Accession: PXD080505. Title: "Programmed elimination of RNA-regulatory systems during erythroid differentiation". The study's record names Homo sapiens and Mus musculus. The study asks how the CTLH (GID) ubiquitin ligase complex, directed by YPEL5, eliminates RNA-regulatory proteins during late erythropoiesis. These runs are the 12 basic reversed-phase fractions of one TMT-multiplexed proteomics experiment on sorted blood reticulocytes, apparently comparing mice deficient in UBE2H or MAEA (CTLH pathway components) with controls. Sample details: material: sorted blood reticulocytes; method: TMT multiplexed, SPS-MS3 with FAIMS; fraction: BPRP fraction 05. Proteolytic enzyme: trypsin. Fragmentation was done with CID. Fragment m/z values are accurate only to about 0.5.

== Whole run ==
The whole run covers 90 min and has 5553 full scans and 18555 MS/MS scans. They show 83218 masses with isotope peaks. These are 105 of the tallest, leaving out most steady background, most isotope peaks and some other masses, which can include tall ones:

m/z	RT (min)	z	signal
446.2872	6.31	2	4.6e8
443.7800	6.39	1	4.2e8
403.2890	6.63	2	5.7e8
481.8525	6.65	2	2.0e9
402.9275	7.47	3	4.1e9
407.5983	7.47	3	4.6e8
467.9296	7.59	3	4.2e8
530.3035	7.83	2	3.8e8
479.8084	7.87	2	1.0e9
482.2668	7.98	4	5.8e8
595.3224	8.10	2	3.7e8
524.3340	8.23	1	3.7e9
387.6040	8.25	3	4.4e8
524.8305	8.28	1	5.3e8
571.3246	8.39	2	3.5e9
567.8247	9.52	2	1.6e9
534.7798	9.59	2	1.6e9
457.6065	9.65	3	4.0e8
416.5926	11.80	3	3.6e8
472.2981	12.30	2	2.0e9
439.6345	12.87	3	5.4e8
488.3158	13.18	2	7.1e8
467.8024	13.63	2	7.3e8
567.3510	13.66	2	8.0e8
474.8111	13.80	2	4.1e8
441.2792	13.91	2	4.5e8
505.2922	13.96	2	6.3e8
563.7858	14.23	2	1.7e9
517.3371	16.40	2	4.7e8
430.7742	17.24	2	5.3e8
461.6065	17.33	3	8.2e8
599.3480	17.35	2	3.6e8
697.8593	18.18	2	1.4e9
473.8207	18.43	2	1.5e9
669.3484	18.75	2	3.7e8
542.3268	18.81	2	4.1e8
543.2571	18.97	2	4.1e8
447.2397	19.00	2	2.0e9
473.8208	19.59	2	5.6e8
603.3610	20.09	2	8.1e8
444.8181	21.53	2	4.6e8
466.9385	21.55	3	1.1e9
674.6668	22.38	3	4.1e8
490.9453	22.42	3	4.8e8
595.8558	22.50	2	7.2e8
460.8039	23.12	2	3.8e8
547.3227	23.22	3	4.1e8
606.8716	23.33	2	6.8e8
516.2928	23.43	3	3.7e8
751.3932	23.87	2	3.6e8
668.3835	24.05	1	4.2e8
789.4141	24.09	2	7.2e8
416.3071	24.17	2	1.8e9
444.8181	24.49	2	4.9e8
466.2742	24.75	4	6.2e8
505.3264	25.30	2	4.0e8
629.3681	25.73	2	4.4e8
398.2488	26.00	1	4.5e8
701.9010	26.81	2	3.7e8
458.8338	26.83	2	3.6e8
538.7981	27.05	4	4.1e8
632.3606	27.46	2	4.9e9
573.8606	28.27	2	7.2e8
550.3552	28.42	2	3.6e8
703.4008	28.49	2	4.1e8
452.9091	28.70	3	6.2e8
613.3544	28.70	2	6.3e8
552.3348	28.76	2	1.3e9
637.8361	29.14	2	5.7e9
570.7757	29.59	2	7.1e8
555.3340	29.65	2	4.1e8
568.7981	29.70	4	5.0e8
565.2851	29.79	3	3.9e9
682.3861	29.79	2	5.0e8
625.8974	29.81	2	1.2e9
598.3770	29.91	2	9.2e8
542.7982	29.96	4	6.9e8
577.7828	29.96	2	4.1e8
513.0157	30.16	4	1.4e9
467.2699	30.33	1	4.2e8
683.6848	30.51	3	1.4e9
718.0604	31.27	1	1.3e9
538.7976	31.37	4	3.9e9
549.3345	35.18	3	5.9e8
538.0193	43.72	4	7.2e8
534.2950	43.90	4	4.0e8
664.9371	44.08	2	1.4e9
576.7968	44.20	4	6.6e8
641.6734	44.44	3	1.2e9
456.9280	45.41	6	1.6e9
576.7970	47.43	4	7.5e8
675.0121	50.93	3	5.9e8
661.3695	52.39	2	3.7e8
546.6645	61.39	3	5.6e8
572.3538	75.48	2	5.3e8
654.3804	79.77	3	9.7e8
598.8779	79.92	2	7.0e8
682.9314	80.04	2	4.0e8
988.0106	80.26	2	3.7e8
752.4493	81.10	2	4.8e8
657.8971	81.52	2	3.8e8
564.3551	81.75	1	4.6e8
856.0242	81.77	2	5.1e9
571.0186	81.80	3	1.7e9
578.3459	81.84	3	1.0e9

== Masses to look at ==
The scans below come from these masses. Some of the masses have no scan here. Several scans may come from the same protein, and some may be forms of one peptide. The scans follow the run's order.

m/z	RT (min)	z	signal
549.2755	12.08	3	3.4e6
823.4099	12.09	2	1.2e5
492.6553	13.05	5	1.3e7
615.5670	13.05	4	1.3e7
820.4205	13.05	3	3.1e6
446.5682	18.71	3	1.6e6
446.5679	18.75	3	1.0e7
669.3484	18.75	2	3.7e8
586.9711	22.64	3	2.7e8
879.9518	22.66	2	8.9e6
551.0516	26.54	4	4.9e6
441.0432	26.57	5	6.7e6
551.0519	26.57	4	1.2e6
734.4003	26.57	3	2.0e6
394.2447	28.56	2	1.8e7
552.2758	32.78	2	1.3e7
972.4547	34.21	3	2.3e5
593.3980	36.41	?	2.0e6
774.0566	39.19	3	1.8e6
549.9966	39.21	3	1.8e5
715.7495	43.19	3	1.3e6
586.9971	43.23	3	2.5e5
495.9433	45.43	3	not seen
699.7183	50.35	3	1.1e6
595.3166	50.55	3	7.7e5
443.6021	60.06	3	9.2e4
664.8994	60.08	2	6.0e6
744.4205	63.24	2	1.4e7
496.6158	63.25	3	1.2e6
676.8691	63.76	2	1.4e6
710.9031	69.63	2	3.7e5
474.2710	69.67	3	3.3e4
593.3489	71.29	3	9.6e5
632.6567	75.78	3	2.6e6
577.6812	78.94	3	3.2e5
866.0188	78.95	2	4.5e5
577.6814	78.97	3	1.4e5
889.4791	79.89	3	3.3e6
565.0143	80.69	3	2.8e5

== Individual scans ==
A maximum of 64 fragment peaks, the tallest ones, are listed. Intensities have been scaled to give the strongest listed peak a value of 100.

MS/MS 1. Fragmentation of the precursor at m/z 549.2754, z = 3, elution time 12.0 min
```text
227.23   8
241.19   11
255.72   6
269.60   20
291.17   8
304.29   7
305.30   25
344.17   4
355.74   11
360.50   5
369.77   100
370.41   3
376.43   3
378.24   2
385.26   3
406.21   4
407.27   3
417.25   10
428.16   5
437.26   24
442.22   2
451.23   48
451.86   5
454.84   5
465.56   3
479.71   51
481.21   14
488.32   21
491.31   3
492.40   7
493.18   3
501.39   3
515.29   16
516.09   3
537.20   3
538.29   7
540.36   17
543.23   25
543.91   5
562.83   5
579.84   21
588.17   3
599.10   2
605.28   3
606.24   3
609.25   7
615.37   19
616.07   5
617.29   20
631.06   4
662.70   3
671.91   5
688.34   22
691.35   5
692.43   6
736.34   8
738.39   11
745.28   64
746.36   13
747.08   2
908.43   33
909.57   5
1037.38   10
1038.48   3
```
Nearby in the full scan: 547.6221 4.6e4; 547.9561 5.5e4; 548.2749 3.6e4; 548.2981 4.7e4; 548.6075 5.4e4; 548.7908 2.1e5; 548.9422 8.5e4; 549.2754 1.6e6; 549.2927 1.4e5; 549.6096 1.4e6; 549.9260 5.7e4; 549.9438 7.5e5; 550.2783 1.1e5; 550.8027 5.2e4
Identified fragments: 241.19 (b3++) | 269.60 (b4++) | 304.29 (y2) | 305.30 (b5++) | 344.17 (b2) | 369.77 (b6++) | 417.25 (y3) | 451.23 (b7++) | 454.84 (y8++) | 479.71 (b8++) | 481.21 (b3) | 488.32 (y4) | 515.29 (b9++) | 538.29 (b4) | 543.23 (parent-H2O+++) | 579.84 (b10++) | 609.25 (b5) | 615.37 (b11++) | 617.29 (y5) | 688.34 (y6) | 736.34 (b13++) | 738.39 (b6) | 745.28 (y7) | 746.36 (y7 isotope) | 908.43 (y8) | 909.57 (y8 isotope) | 1037.38 (y9) | 1038.48 (y9 isotope)
Rank 1: [TMT6plex]-GGHGAEYGAEALER - 0.99

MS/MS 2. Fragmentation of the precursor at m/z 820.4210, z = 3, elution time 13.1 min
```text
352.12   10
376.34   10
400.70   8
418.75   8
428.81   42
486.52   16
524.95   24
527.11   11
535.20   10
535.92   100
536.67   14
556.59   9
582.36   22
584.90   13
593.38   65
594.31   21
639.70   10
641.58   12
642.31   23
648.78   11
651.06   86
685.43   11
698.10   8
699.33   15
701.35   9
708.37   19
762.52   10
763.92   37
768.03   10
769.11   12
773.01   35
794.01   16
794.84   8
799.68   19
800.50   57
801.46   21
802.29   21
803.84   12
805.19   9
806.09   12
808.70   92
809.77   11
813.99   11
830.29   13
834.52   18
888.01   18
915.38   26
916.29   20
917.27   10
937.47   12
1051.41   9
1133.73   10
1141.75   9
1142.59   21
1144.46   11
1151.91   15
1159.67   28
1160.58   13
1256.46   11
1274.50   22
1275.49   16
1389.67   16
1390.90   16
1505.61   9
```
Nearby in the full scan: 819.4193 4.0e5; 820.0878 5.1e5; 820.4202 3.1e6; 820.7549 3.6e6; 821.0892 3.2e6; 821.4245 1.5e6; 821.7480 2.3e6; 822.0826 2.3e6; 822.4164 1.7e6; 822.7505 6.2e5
Identified fragments: 376.34 (y1) | 400.70 (b5++) | 535.92 (y5++) | 593.38 (y6++) | 651.06 (y7++) | 685.43 (b4) | 699.33 (y8-H2O++) | 708.37 (y8++) | 763.92 (y9-H2O++) | 773.01 (y9++) | 800.50 (b5) | 801.46 (b5 isotope) | 830.29 (y10++) | 834.52 (y3) | 888.01 (y11++) | 915.38 (b6) | 1256.46 (b9-H2O) | 1274.50 (b9) | 1275.49 (b9 isotope) | 1389.67 (b10)
Rank 1: [TMT6plex]-RVAEDDEDDDVDTK[TMT6plex]K[TMT6plex] with a sodium ion in place of a proton (+21.982 Da) (unlocalised) - 0.90

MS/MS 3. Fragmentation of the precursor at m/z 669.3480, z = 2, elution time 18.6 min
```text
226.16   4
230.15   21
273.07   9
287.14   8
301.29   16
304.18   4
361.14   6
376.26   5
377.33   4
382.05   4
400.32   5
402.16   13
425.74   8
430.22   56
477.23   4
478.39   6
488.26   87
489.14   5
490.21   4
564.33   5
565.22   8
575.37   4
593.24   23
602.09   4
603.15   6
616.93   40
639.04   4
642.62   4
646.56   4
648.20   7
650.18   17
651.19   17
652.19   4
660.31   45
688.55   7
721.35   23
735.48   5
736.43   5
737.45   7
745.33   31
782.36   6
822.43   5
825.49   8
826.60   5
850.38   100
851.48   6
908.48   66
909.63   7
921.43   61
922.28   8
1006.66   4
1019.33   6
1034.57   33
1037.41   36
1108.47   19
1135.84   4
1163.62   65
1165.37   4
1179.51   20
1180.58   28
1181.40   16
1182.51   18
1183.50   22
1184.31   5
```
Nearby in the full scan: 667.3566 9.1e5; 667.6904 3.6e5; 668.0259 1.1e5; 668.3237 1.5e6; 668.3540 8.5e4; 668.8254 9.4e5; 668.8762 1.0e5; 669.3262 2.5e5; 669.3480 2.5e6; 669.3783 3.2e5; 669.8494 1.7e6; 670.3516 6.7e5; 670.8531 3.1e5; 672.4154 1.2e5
Against scan 1, this peptide measures about 308.12 Da lighter. The peaks in common include that scan's y2, y4, y7, y8 and y9. Shifted by that mass: scan 1's b5 to 301.29 (b1 here), b6 to 430.22 (b2 here).
Identified fragments: 273.07 (a1) | 287.14 (y2-NH3) | 301.29 (b1) | 304.18 (y2) | 402.16 (a2) | 430.22 (b2) | 488.26 (y4) | 489.14 (y4 isotope) | 565.22 (a3) | 575.37 (b3-H2O) | 593.24 (b3) | 650.18 (b4) | 660.31 (parent-H2O++) | 721.35 (b5) | 745.33 (y7) | 822.43 (a6) | 850.38 (b6) | 851.48 (b6 isotope) | 908.48 (y8) | 909.63 (y8 isotope) | 921.43 (b7) | 922.28 (b7 isotope) | 1034.57 (b8) | 1037.41 (y9) | 1163.62 (b9)
Rank 1: [TMT6plex]-AEYGAEALER - 0.99

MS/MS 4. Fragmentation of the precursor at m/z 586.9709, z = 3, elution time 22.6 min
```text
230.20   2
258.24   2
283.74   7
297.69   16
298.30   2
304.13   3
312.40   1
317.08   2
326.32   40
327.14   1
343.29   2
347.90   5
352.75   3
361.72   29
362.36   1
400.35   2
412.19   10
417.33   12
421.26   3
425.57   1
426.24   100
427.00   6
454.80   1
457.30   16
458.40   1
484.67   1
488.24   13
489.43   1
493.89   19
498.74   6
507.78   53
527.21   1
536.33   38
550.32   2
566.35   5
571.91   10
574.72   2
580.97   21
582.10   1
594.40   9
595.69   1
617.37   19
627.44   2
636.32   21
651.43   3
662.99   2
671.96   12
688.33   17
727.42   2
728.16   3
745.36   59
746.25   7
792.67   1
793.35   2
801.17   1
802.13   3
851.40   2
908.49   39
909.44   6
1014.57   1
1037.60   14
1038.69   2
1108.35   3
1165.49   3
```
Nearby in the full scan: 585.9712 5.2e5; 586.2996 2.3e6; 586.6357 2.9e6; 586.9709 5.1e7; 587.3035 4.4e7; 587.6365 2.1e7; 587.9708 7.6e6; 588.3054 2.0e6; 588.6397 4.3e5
Relative to scan 1, the neutral mass is about 113.09 Da heavier. Recurring here: that scan's y2, y3, y4, y5, y6, y7, y8 and y9. Moved by the same mass, divided by the ion's charge: that scan's b2 to 457.30 (b3 here), b3 to 594.40 (b4 here), b3++ to 297.69 (b4++ here), b4 to 651.43 (b5 here), b4++ to 326.32 (b5++ here).
Identified fragments: 297.69 (b4++) | 304.13 (y2) | 326.32 (b5++) | 361.72 (b6++) | 417.33 (y3) | 426.24 (b7++) | 457.30 (b3) | 458.40 (b3 isotope) | 488.24 (y4) | 489.43 (y4 isotope) | 498.74 (b8-H2O++) | 507.78 (b8++) | 536.33 (b9++) | 566.35 (a4) | 571.91 (b10++) | 580.97 (parent-H2O+++) | 594.40 (b4) | 617.37 (y5) | 636.32 (b11++) | 651.43 (b5) | 662.99 (b12-H2O++) | 671.96 (b12++) | 688.33 (y6) | 745.36 (y7) | 746.25 (y7 isotope) | 851.40 (b7) | 908.49 (y8) | 909.44 (y8 isotope) | 1014.57 (b8) | 1037.60 (y9) | 1038.69 (y9 isotope) | 1165.49 (y11)
Rank 1: [TMT6plex]-IGGHGAEYGAEALER - 0.99

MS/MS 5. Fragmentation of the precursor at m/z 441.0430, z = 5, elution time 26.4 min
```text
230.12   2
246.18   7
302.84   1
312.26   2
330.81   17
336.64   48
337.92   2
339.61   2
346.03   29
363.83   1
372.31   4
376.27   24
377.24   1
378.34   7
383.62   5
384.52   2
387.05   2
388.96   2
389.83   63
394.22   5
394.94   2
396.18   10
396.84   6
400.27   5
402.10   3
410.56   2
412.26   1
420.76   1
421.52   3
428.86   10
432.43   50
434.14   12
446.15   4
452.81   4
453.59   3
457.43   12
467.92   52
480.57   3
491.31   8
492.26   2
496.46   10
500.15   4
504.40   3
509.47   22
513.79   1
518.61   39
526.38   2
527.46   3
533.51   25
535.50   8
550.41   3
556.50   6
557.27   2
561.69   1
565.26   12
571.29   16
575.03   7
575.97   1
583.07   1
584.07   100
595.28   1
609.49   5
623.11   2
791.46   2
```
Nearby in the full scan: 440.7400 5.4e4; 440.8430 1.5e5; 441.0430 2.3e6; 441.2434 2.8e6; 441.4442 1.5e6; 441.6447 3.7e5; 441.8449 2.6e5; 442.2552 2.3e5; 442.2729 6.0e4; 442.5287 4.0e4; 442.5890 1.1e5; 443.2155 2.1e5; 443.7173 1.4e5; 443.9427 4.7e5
Identified fragments: 246.18 (y2++) | 336.64 (b4++) | 376.27 (y1) | 377.24 (y1 isotope) | 389.83 (y9+++) | 394.22 (b5++) | 467.92 (b6++) | 491.31 (y2) | 492.26 (y2 isotope) | 518.61 (b7++) | 533.51 (b13+++) | 535.50 (y8++) | 571.29 (b14+++) | 584.07 (y9++)
Rank 1: [TMT6plex]-HHPADFTPAVHASLDK[TMT6plex] - 0.95

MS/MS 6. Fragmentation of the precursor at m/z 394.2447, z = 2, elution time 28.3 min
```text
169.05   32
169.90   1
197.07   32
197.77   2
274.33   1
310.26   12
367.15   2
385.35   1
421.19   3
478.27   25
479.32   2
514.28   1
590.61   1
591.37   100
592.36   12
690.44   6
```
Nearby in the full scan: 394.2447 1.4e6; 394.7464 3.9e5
Identified fragments: nothing assigned
Rank 1: no reliable match

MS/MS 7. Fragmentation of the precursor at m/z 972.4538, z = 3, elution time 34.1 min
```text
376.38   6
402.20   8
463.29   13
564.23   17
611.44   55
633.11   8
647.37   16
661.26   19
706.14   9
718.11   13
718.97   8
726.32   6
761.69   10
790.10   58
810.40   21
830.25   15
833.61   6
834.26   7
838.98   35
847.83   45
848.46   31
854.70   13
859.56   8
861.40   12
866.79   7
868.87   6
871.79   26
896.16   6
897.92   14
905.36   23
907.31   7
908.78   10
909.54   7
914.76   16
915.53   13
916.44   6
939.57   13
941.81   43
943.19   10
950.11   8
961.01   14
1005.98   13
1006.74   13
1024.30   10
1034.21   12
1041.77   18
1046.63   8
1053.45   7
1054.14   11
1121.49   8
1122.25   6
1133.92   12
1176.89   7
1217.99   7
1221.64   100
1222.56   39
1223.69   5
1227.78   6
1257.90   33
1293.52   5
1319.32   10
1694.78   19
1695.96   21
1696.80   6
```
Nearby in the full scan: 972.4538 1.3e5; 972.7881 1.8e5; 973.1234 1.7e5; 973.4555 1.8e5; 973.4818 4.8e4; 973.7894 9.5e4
Identified fragments: 376.38 (y1) | 402.20 (b3) | 463.29 (y2) | 564.23 (y3 or y11-H2O+++) | 611.44 (y9++) | 706.14 (b6) | 790.10 (y10++) | 810.40 (y5) | 834.26 (b7) | 838.98 (y19+++ or b13-H2O++) | 847.83 (b13++) | 854.70 (y11++) | 871.79 (y20+++) | 897.92 (y12++) | 905.36 (b8) | 914.76 (y21+++) | 939.57 (y6) | 941.81 (y13++) | 1005.98 (y14++) | 1041.77 (y15++) | 1053.45 (b17++) | 1121.49 (b10) | 1133.92 (y17++) | 1217.99 (b20-H2O++) | 1221.64 (y9) | 1222.56 (y9 isotope) | 1257.90 (y19++) | 1694.78 (b13) | 1695.96 (b13 isotope)
Rank 1: [Acetyl]-MEVSC[Carbamidomethyl]GQAESSEK[TMT6plex]PNAEDMTSK[TMT6plex] - 0.99

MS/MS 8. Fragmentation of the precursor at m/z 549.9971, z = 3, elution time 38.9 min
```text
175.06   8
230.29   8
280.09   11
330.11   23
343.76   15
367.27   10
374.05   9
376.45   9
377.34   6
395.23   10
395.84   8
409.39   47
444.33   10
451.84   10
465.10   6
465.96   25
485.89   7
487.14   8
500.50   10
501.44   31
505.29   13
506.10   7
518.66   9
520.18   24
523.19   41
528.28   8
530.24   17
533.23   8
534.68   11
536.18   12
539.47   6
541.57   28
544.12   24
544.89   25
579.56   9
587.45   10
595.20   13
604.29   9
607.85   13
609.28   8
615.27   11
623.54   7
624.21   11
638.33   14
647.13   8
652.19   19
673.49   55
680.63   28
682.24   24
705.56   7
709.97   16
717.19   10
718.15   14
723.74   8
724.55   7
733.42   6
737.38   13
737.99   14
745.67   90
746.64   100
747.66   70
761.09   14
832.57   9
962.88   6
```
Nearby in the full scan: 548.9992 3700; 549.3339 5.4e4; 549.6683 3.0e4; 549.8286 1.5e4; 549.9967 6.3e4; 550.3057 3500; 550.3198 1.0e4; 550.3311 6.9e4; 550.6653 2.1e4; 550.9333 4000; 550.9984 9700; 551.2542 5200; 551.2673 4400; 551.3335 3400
Identified fragments: 175.06 (y1) | 343.76 (b2++) | 374.05 (y3) | 409.39 (b3++) | 465.96 (b4++) | 501.44 (b5++) | 544.12 (parent-H2O+++) | 544.89 (b6++) | 587.45 (b1) | 647.13 (y5) | 673.49 (b8++) | 737.38 (b9++)
Rank 1: [TMT6plex]-K[TMT6plex]VMLASWAQR - 0.99

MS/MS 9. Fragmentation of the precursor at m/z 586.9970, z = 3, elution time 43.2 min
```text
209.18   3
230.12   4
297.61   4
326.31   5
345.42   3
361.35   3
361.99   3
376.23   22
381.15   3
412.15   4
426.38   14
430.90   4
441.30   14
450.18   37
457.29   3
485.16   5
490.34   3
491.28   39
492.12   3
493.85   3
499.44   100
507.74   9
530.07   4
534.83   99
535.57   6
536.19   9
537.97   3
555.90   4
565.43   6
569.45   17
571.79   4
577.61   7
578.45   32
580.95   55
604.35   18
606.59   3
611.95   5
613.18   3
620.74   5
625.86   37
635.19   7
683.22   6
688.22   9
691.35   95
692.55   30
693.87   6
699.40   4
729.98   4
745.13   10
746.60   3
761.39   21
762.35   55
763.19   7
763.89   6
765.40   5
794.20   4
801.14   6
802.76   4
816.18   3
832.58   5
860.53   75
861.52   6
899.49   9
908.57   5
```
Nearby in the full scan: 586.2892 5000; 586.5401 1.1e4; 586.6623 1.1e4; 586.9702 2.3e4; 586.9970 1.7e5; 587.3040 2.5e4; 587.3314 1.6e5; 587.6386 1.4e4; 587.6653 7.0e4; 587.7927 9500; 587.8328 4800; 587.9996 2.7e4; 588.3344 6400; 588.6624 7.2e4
Identified fragments: 376.23 (y1) | 441.30 (y6-H2O++) | 450.18 (y6++) | 491.28 (y2) | 499.44 (b7++) | 534.83 (b8++) | 569.45 (b9-H2O++) | 578.45 (b9++) | 580.95 (parent-H2O+++) | 604.35 (y3) | 691.35 (y4) | 761.39 (b5) | 762.35 (y5) | 763.19 (y5 isotope) | 860.53 (b6) | 861.52 (b6 isotope) | 899.49 (y6)
Rank 1: [TMT6plex]-DFTPAVHASLDK[TMT6plex] - 0.99

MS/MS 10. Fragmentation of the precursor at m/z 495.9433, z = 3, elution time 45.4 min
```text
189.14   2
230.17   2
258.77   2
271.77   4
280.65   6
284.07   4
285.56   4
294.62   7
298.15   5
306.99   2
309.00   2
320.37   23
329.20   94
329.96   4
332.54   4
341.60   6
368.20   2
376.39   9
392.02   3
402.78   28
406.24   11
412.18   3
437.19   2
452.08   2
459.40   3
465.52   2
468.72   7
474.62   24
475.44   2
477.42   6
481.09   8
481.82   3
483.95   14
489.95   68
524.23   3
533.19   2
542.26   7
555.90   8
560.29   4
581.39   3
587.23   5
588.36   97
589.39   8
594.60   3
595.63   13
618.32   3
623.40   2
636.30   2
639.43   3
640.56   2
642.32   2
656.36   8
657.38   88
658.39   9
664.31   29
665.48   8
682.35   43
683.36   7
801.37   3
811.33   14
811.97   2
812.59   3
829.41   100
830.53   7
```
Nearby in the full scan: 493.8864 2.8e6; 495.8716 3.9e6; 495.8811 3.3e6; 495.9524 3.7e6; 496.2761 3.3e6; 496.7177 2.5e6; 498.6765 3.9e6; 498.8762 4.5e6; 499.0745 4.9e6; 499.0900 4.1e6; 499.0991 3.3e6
Identified fragments: 320.37 (y4-H2O++) | 329.20 (y4++) | 376.39 (y1) | 402.78 (y5++) | 406.24 (b5-H2O++) | 477.42 (y2) | 481.82 (y7++) | 489.95 (parent-H2O+++) | 524.23 (b2) | 560.29 (y3) | 657.38 (y4) | 658.39 (y4 isotope) | 664.31 (b4-H2O) | 665.48 (b4-H2O isotope) | 682.35 (b4) | 683.36 (b4 isotope) | 811.33 (b5-H2O) | 829.41 (b5) | 830.53 (b5 isotope)
Rank 1: [TMT6plex]-M[Oxidation]FASFPT[Dehydrated]TK[TMT6plex] - 0.50; alternatively [TMT6plex]-M[Oxidation]FASFPTT[Dehydrated]K[TMT6plex] - 0.35
The doubt is over which residue is modified.

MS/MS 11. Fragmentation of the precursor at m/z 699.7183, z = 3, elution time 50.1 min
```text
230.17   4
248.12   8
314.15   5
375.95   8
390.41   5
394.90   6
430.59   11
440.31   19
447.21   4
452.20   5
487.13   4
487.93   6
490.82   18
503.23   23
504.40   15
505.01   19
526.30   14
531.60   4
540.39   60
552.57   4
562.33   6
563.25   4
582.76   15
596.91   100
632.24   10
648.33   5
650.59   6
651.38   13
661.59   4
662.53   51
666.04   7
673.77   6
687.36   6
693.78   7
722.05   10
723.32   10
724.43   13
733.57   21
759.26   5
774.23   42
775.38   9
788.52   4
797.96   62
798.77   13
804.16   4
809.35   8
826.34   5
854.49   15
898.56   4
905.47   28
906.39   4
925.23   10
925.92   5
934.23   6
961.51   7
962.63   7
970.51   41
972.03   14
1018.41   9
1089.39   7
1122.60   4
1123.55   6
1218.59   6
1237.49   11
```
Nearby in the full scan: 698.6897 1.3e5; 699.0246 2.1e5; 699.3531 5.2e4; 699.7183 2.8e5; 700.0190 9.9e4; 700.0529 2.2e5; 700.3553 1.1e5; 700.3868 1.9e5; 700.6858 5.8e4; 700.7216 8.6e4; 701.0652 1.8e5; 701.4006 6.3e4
Identified fragments: 375.95 (b2++) | 440.31 (b3++) | 503.23 (y4) | 505.01 (b4++) | 540.39 (b5++) | 596.91 (b6++) | 632.24 (y5) | 662.53 (b7++) | 693.78 (parent-H2O+++) | 724.43 (b9-H2O++) | 733.57 (b9++) | 774.23 (y7) | 775.38 (y7 isotope) | 797.96 (b10++) | 854.49 (b11++) | 905.47 (y8) | 906.39 (y8 isotope) | 1018.41 (y9) | 1089.39 (y10) | 1218.59 (y11)
Rank 1: [TMT6plex]-K[TMT6plex]YEEALMAAEISQR - 0.99

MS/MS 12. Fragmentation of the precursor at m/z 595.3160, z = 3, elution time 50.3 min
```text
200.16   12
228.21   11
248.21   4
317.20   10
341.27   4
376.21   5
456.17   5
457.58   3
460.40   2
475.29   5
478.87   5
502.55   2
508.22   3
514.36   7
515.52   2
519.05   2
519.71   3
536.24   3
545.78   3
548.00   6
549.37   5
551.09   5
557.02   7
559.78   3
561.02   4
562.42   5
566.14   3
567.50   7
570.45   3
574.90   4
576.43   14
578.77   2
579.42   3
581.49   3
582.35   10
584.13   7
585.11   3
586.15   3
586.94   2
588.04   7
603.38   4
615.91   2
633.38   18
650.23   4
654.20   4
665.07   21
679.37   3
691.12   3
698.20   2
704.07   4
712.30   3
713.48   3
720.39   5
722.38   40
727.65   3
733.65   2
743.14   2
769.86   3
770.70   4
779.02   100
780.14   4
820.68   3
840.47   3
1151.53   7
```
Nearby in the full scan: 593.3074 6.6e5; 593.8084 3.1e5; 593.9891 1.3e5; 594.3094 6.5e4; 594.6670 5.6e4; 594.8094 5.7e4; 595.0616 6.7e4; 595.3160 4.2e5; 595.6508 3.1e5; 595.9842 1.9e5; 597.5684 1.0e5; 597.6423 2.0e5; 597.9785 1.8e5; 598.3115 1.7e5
Identified fragments: 200.16 (a2) | 228.21 (b2) | 317.20 (y3++) | 341.27 (b3) | 376.21 (y1) | 456.17 (b4) | 478.87 (y6++) | 536.24 (y2) | 576.43 (b10++) | 582.35 (y8-H2O++) | 603.38 (b5) | 633.38 (y3) | 665.07 (y9++) | 720.39 (y4) | 722.38 (y10++) | 779.02 (y11++) | 1151.53 (b10)
Rank 1: NILDFPQHVSPC[Carbamidomethyl]K[TMT6plex] - 0.99

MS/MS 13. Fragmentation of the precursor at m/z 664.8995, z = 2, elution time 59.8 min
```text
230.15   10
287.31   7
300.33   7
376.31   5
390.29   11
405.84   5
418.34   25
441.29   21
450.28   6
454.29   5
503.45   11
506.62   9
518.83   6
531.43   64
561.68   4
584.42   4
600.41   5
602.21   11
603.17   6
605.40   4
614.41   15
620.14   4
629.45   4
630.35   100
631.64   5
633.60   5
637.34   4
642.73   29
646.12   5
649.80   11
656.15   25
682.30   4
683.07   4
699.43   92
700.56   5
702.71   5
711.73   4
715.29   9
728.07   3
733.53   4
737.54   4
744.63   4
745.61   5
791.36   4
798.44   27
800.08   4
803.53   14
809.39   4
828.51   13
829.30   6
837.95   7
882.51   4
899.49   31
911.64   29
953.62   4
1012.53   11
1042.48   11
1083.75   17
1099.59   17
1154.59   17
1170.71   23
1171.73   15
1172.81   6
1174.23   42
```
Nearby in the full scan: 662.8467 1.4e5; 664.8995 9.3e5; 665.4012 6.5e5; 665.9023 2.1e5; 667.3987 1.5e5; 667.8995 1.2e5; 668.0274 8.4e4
Identified fragments: 287.31 (b1) | 390.29 (a2) | 418.34 (b2) | 503.45 (a3) | 531.43 (b3) | 584.42 (y6-H2O) | 602.21 (y6 or a4) | 630.35 (b4) | 656.15 (parent-H2O++) | 682.30 (y7-NH3) | 699.43 (y7) | 700.56 (y7 isotope) | 798.44 (y8) | 828.51 (b6) | 899.49 (b7) | 911.64 (y9) | 1012.53 (b8) | 1042.48 (y10) | 1083.75 (b9) | 1154.59 (b10)
Rank 1: [TMT6plex]-GMLVPTALAAR - 0.99

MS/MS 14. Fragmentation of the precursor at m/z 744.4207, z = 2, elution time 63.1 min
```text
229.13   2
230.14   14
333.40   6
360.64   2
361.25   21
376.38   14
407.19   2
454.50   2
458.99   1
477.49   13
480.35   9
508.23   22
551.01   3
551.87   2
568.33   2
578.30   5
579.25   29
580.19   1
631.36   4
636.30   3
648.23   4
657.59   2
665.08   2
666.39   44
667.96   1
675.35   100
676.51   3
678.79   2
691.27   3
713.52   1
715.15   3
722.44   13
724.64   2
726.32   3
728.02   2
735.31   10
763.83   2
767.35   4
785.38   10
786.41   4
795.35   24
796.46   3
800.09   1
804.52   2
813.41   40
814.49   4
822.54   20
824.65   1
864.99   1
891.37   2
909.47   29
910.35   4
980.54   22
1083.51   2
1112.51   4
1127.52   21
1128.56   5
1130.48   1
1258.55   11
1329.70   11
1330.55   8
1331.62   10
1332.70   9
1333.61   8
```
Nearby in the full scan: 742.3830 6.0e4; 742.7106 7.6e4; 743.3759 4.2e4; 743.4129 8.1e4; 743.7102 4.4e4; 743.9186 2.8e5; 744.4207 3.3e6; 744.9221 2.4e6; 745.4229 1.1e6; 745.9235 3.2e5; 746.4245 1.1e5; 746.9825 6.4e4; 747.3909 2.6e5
Identified fragments: 333.40 (a1) | 361.25 (b1) | 376.38 (y1) | 477.49 (y2) | 480.35 (a2) | 508.23 (b2) | 578.30 (y3) | 579.25 (b3) | 580.19 (b3 isotope) | 648.23 (b4-H2O) | 666.39 (b4) | 675.35 (y4) | 676.51 (y4 isotope) | 735.31 (parent-H2O++) | 785.38 (a5) | 795.35 (b5-H2O) | 796.46 (b5-H2O isotope) | 804.52 (y5-H2O) | 813.41 (b5) | 814.49 (b5 isotope) | 822.54 (y5) | 909.47 (y6) | 980.54 (y7) | 1112.51 (b8) | 1127.52 (y8) | 1128.56 (y8 isotope)
Rank 1: [TMT6plex]-MFASFPTTK[TMT6plex] - 0.99

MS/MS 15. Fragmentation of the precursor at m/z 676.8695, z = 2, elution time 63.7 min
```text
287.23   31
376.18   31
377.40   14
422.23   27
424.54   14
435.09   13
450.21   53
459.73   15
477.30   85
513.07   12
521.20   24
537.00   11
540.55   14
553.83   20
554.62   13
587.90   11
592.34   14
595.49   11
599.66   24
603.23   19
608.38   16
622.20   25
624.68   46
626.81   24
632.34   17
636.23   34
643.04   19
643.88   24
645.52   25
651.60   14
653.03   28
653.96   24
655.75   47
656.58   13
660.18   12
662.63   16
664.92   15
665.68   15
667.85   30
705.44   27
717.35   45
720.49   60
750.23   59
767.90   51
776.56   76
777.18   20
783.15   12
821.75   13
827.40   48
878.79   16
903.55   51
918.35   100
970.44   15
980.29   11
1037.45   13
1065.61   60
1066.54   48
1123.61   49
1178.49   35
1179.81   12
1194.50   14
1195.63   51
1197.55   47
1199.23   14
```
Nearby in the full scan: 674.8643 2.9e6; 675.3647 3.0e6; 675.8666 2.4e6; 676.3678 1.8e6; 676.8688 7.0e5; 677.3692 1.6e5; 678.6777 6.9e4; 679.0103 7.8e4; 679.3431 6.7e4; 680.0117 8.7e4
Identified fragments: 287.23 (b1) | 422.23 (a2) | 435.09 (y3) | 450.21 (b2) | 603.23 (y5) | 608.38 (a3) | 636.23 (b3) | 660.18 (y6) | 667.85 (parent-H2O++) | 717.35 (y7) | 750.23 (b5) | 903.55 (y8) | 918.35 (b7) | 1065.61 (b8) | 1066.54 (y9) | 1178.49 (b9)
Rank 1: [TMT6plex]-GYWGGPAFLR - 0.99

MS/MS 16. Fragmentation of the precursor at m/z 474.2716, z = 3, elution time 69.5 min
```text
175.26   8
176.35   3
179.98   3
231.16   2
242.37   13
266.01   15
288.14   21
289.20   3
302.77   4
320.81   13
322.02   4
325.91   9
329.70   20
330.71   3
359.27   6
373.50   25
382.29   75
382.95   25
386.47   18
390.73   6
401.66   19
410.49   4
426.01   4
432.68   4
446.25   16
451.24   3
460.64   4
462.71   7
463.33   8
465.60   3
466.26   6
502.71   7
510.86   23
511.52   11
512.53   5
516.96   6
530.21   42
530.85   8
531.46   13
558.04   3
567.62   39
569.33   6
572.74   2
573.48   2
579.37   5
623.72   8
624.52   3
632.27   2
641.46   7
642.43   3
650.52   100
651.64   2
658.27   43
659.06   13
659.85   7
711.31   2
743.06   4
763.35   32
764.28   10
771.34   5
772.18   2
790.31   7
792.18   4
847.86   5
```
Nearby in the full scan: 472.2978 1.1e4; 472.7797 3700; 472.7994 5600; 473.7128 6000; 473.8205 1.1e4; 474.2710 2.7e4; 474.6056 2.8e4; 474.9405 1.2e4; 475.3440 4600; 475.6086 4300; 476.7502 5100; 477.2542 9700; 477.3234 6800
Identified fragments: 288.14 (y2) | 320.81 (y5-H2O++) | 325.91 (b4++) | 329.70 (y5++) | 382.29 (b5++) | 386.47 (y6++) | 446.25 (b6++ or b2-H2O) | 510.86 (b7++) | 530.21 (y4) | 567.62 (b8++) | 579.37 (b3) | 632.27 (b4-H2O) | 650.52 (b4) | 651.64 (b4 isotope) | 658.27 (y5) | 763.35 (b5) | 764.28 (b5 isotope) | 771.34 (y6) | 772.18 (y6 isotope)
Rank 1: [TMT6plex]-YADALQEIIR - 0.99

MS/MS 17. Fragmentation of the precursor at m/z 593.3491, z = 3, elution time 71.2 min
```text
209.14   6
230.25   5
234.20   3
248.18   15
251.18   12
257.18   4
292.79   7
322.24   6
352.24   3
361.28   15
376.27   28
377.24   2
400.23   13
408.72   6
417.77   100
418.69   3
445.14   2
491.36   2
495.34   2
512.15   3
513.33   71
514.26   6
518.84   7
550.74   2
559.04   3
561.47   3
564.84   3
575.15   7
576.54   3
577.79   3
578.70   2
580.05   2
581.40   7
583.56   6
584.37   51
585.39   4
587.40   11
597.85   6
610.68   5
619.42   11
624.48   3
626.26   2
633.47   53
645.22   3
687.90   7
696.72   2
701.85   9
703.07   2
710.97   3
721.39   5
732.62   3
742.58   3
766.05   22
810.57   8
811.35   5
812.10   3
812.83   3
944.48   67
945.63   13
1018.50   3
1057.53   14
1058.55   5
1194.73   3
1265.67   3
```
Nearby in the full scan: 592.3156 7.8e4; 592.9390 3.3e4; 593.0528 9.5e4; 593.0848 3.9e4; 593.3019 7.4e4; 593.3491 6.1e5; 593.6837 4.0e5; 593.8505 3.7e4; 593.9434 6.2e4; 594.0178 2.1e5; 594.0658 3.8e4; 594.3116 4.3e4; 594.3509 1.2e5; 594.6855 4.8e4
Identified fragments: 257.18 (y2++) | 292.79 (y3++) | 361.28 (y4++) | 376.27 (y1) | 377.24 (y1 isotope) | 417.77 (y5++) | 495.34 (y2-H2O) | 513.33 (y2) | 514.26 (y2 isotope) | 518.84 (y7++) | 584.37 (y3) | 585.39 (y3 isotope) | 587.40 (parent-H2O+++) | 597.85 (b10++) | 633.47 (b11++) | 701.85 (b12++ or y11-H2O++) | 710.97 (y11++) | 721.39 (y4) | 742.58 (b6) | 944.48 (b8) | 945.63 (b8 isotope) | 1057.53 (b9) | 1058.55 (b9 isotope) | 1194.73 (b10) | 1265.67 (b11)
Rank 1: [TMT6plex]-GALSALSDLHAHK[TMT6plex] - 0.99

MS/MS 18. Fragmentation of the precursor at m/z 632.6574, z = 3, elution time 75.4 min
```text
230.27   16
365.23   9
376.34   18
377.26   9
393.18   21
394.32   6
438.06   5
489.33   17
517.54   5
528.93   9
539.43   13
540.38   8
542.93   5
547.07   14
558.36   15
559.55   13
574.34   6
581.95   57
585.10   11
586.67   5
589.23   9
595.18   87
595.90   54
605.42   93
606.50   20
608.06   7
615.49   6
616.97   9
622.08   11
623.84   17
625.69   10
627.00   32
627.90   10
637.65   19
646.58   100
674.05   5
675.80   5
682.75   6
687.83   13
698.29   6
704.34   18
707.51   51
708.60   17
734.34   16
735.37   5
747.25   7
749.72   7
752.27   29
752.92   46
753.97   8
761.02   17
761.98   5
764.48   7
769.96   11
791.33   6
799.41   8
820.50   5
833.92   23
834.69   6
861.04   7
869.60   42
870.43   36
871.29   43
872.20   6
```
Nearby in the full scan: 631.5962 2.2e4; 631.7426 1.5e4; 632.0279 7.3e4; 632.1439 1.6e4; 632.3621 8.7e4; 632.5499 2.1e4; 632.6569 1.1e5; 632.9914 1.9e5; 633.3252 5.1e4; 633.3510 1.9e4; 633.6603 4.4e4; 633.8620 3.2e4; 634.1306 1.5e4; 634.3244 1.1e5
Identified fragments: nothing assigned
Rank 1: not identified

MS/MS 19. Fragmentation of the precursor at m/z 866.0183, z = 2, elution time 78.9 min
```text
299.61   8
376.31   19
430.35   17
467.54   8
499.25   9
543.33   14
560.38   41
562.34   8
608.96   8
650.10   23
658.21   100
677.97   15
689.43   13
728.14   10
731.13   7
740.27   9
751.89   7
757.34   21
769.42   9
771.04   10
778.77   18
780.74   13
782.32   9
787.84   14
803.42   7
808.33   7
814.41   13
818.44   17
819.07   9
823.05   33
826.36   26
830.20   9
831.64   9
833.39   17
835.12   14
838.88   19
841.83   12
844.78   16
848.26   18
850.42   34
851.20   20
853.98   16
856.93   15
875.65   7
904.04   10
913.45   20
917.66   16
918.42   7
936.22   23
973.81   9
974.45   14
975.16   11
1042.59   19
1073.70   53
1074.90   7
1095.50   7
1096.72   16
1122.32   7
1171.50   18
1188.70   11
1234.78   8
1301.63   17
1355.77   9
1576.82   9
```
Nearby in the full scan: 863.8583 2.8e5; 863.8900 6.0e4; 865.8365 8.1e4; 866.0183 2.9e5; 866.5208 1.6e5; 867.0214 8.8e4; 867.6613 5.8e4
Identified fragments: 376.31 (y1) | 430.35 (b2) | 543.33 (b3) | 560.38 (y3) | 658.21 (b4) | 689.43 (y4) | 757.34 (b5) | 814.41 (b6) | 818.44 (y5) | 856.93 (parent-H2O++) | 913.45 (b7) | 917.66 (y6) | 974.45 (y7) | 1042.59 (b8) | 1073.70 (y8) | 1074.90 (y8 isotope) | 1171.50 (b9) | 1188.70 (y9) | 1301.63 (y10) | 1355.77 (b11)
Rank 1: [TMT6plex]-SILDVGVEEAIK[TMT6plex] - 0.99

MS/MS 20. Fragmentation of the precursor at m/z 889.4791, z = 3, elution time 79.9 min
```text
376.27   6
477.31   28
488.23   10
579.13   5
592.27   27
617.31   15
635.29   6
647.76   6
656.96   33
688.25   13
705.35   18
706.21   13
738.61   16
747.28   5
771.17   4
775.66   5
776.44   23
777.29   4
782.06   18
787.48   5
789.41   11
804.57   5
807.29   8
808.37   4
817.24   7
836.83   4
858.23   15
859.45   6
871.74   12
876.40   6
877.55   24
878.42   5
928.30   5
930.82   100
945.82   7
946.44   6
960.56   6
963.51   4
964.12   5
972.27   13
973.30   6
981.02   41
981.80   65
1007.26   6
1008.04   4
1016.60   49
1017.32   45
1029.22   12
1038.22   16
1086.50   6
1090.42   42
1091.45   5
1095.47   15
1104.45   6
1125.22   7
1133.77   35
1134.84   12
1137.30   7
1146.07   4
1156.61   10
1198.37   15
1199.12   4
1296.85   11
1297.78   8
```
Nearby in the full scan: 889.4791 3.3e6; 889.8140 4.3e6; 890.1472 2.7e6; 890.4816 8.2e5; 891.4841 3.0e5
Identified fragments: 376.27 (y1) | 477.31 (y2) | 488.23 (b5) | 592.27 (y3) | 635.29 (b6) | 656.96 (y10++) | 688.25 (b7-H2O) | 705.35 (y4) | 738.61 (y11++) | 776.44 (y5) | 777.29 (y5 isotope) | 782.06 (y12++) | 804.57 (b15++) | 807.29 (b8) | 808.37 (b8 isotope) | 876.40 (b9-H2O) | 930.82 (y15++) | 945.82 (b18++) | 960.56 (y7) | 981.02 (y16++) | 981.80 (b19++) | 1016.60 (y17++) | 1029.22 (b20-H2O++) | 1038.22 (b20++) | 1090.42 (y18++) | 1095.47 (b21++) | 1104.45 (b11) | 1133.77 (y19++) | 1146.07 (b22++) | 1156.61 (y9) | 1198.37 (y20++)
Rank 1: EAAESFATSPLSYRPVAIALDTK[TMT6plex] - 0.99

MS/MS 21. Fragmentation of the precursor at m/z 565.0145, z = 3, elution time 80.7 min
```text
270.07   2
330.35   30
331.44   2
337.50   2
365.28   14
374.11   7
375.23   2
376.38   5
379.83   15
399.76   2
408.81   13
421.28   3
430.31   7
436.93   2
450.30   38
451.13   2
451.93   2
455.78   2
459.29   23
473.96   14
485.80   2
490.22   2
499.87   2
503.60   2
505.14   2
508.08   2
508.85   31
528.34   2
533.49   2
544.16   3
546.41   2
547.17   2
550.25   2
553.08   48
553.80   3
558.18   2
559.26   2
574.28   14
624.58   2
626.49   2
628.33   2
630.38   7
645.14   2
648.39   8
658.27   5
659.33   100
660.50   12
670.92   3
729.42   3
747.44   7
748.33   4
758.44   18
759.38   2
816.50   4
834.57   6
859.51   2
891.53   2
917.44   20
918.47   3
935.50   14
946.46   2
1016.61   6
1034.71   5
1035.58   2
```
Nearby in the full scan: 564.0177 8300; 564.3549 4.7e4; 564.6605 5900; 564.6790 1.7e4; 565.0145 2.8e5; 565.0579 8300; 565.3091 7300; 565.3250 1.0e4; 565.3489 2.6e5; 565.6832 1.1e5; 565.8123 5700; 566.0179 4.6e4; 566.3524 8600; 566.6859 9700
Identified fragments: 330.35 (y4++) | 376.38 (y1) | 379.83 (y5++) | 408.81 (b6-H2O++) | 430.31 (y6++) | 459.29 (b7-H2O++) | 473.96 (y7++) | 490.22 (b2) | 508.85 (b8-H2O++) | 546.41 (y3) | 574.28 (b9++) | 630.38 (b4-H2O) | 648.39 (b4) | 659.33 (y4 or b11++) | 729.42 (b5-H2O) | 747.44 (b5) | 748.33 (b5 isotope) | 758.44 (y5) | 759.38 (y5 isotope) | 816.50 (b6-H2O) | 834.57 (b6) | 859.51 (y6) | 917.44 (b7-H2O) | 918.47 (b7-H2O isotope) | 935.50 (b7) | 1016.61 (b8-H2O) | 1034.71 (b8) | 1035.58 (b8 isotope)
Rank 1: [TMT6plex]-FLASVSTVLTS[Dehydrated]K[TMT6plex] - 0.35; alternatively [TMT6plex]-FIASVSTVLTS[Dehydrated]K[TMT6plex] - 0.35; alternatively [TMT6plex]-FLASVSTVLT[Dehydrated]SK[TMT6plex] - 0.20

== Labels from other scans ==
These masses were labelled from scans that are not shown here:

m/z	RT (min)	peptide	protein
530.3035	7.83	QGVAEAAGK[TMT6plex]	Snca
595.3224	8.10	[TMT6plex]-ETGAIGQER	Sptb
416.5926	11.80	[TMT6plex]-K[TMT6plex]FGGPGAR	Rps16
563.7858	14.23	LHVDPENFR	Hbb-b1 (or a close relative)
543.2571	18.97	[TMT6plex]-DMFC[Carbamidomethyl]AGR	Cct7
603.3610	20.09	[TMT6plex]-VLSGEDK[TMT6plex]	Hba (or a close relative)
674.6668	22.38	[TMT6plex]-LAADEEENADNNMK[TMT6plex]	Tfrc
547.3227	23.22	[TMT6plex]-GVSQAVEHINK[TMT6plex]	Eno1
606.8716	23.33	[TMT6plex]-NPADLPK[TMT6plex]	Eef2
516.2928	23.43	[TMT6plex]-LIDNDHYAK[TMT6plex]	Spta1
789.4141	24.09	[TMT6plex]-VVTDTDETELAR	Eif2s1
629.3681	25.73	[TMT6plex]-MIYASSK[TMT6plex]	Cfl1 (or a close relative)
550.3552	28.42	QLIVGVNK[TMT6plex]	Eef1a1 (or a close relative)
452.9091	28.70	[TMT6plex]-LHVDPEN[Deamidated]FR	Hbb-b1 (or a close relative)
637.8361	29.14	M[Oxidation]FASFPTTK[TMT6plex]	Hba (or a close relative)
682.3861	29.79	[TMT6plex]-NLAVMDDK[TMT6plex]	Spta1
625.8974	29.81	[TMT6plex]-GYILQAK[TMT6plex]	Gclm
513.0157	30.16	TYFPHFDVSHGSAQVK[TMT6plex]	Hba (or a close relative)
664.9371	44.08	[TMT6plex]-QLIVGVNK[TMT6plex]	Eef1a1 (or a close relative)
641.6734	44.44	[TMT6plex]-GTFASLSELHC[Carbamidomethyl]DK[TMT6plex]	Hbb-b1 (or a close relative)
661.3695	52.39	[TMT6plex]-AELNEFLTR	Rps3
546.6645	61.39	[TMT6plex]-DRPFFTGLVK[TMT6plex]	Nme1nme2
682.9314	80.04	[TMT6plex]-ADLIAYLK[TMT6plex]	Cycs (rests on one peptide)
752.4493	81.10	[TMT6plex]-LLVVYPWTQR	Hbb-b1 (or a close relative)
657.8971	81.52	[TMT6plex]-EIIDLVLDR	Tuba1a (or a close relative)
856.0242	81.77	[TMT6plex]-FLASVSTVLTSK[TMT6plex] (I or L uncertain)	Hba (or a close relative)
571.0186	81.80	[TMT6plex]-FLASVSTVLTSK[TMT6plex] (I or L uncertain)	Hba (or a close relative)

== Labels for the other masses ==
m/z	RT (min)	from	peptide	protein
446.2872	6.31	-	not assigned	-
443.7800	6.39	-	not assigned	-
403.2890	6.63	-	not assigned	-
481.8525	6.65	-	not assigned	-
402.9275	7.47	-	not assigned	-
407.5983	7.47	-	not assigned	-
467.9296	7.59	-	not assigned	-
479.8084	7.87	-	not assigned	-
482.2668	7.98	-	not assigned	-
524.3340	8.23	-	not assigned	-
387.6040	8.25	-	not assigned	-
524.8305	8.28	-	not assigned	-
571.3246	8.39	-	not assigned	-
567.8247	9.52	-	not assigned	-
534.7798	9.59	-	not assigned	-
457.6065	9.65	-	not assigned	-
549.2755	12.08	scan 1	[TMT6plex]-GGHGAEYGAEALER	Hba (or a close relative)
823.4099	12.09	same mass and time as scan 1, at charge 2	[TMT6plex]-GGHGAEYGAEALER	Hba (or a close relative)
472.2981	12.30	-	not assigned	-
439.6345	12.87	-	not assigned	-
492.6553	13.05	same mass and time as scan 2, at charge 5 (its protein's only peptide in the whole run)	[TMT6plex]-RVAEDDEDDDVDTK[TMT6plex]K[TMT6plex] plus a sodium ion in place of a proton (+21.982 Da), site not determined	Ptma (rests on one peptide)
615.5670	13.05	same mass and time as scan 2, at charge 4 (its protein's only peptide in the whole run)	[TMT6plex]-RVAEDDEDDDVDTK[TMT6plex]K[TMT6plex] and a sodium ion in place of a proton (+21.982 Da), position not fixed by the fragments	Ptma (rests on one peptide)
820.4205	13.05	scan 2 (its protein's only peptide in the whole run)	[TMT6plex]-RVAEDDEDDDVDTK[TMT6plex]K[TMT6plex] plus a sodium ion in place of a proton (+21.982 Da), site not determined	Ptma (rests on one peptide)
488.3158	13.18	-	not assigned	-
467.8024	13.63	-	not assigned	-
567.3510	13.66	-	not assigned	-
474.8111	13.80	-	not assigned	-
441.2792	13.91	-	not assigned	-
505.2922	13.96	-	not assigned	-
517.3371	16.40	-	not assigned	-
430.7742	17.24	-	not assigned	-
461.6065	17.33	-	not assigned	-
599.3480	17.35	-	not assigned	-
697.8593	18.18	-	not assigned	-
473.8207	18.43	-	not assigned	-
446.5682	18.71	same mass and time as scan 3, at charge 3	[TMT6plex]-AEYGAEALER	Hba (or a close relative)
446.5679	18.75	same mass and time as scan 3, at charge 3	[TMT6plex]-AEYGAEALER	Hba (or a close relative)
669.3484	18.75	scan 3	[TMT6plex]-AEYGAEALER	Hba (or a close relative)
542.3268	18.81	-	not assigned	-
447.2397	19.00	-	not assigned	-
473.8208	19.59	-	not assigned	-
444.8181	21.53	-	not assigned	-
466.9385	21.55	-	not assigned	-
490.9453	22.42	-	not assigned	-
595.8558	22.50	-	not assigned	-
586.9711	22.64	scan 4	[TMT6plex]-IGGHGAEYGAEALER	Hba (or a close relative)
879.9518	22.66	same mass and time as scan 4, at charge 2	[TMT6plex]-IGGHGAEYGAEALER	Hba (or a close relative)
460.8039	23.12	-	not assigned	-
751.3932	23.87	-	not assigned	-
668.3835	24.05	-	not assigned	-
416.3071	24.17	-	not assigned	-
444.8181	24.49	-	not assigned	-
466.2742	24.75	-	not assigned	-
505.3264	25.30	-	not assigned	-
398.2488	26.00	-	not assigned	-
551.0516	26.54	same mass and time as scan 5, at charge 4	[TMT6plex]-HHPADFTPAVHASLDK[TMT6plex]	Hba (or a close relative)
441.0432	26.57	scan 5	[TMT6plex]-HHPADFTPAVHASLDK[TMT6plex]	Hba (or a close relative)
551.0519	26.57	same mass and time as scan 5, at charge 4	[TMT6plex]-HHPADFTPAVHASLDK[TMT6plex]	Hba (or a close relative)
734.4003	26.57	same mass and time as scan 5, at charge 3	[TMT6plex]-HHPADFTPAVHASLDK[TMT6plex]	Hba (or a close relative)
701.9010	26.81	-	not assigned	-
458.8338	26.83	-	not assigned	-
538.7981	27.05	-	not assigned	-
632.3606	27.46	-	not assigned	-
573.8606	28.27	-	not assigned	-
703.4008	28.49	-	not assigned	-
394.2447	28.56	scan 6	not assigned	-
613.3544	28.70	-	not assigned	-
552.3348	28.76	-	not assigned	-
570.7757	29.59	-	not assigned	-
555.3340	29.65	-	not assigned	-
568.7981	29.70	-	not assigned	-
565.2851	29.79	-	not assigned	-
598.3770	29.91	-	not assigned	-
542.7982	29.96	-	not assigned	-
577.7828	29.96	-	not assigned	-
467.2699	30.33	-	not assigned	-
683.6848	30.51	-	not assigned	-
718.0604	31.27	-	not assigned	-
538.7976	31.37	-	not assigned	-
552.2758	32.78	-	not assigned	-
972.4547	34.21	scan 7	[Acetyl]-MEVSC[Carbamidomethyl]GQAESSEK[TMT6plex]PNAEDMTSK[TMT6plex]	a variant or close relative of Prmt1
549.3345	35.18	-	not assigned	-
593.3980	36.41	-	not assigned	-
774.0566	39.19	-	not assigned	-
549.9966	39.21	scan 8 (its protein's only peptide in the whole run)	[TMT6plex]-K[TMT6plex]VMLASWAQR	Nqo2 (rests on one peptide)
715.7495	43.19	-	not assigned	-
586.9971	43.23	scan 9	[TMT6plex]-DFTPAVHASLDK[TMT6plex]	Hba (or a close relative)
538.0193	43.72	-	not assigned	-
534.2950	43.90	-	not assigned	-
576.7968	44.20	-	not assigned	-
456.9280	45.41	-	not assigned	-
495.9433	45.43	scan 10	[TMT6plex]-M[Oxidation]FASFPT[Dehydrated]TK[TMT6plex] (site uncertain)	Hba (or a close relative)
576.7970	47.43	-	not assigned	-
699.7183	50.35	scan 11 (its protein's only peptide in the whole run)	[TMT6plex]-K[TMT6plex]YEEALMAAEISQR	Vps41 (rests on one peptide)
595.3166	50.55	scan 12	NILDFPQHVSPC[Carbamidomethyl]K[TMT6plex]	Thop1
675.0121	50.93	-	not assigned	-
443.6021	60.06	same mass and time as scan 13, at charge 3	[TMT6plex]-GMLVPTALAAR	Rsad2
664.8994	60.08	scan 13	[TMT6plex]-GMLVPTALAAR	Rsad2
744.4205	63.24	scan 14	[TMT6plex]-MFASFPTTK[TMT6plex]	Hba (or a close relative)
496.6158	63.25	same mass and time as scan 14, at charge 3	[TMT6plex]-MFASFPTTK[TMT6plex]	Hba (or a close relative)
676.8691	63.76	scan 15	[TMT6plex]-GYWGGPAFLR	Sqor
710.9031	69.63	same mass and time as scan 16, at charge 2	[TMT6plex]-YADALQEIIR	Sqor
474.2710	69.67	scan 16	[TMT6plex]-YADALQEIIR	Sqor
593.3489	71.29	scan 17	[TMT6plex]-GALSALSDLHAHK[TMT6plex]	Hba (or a close relative)
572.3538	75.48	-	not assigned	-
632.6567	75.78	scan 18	not assigned	-
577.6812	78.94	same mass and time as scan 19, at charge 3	[TMT6plex]-SILDVGVEEAIK[TMT6plex]	Rsad2
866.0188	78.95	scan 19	[TMT6plex]-SILDVGVEEAIK[TMT6plex]	Rsad2
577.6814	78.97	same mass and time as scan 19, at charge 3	[TMT6plex]-SILDVGVEEAIK[TMT6plex]	Rsad2
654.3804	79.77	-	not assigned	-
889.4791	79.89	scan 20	EAAESFATSPLSYRPVAIALDTK[TMT6plex]	Pklr
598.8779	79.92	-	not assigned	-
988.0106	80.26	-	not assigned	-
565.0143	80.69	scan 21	[TMT6plex]-FLASVSTVLTS[Dehydrated]K[TMT6plex] (site uncertain)	Hba (or a close relative)
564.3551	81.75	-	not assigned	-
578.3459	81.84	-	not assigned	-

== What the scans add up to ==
- Scans 1, 3, 4, 5, 9, 10, 14, 17 and 21: 8 peptides of Hemoglobin subunit alpha (Hba, P01942). These scans cover residues 18-41, 79-91 and 113-140 of its 142 residues. 1 of the peptides could also come from a close relative.
- Scans 13 and 19: 2 peptides of S-adenosylmethionine-dependent nucleotide dehydratase RSAD2 (Rsad2, Q8CBB9). These scans cover residues 2-12 and 324-335 of its 362 residues.
- Scans 15 and 16: 2 peptides of Sulfide:quinone oxidoreductase, mitochondrial (Sqor, Q9R112). These scans cover residues 242-251 and 433-442 of its 450 residues.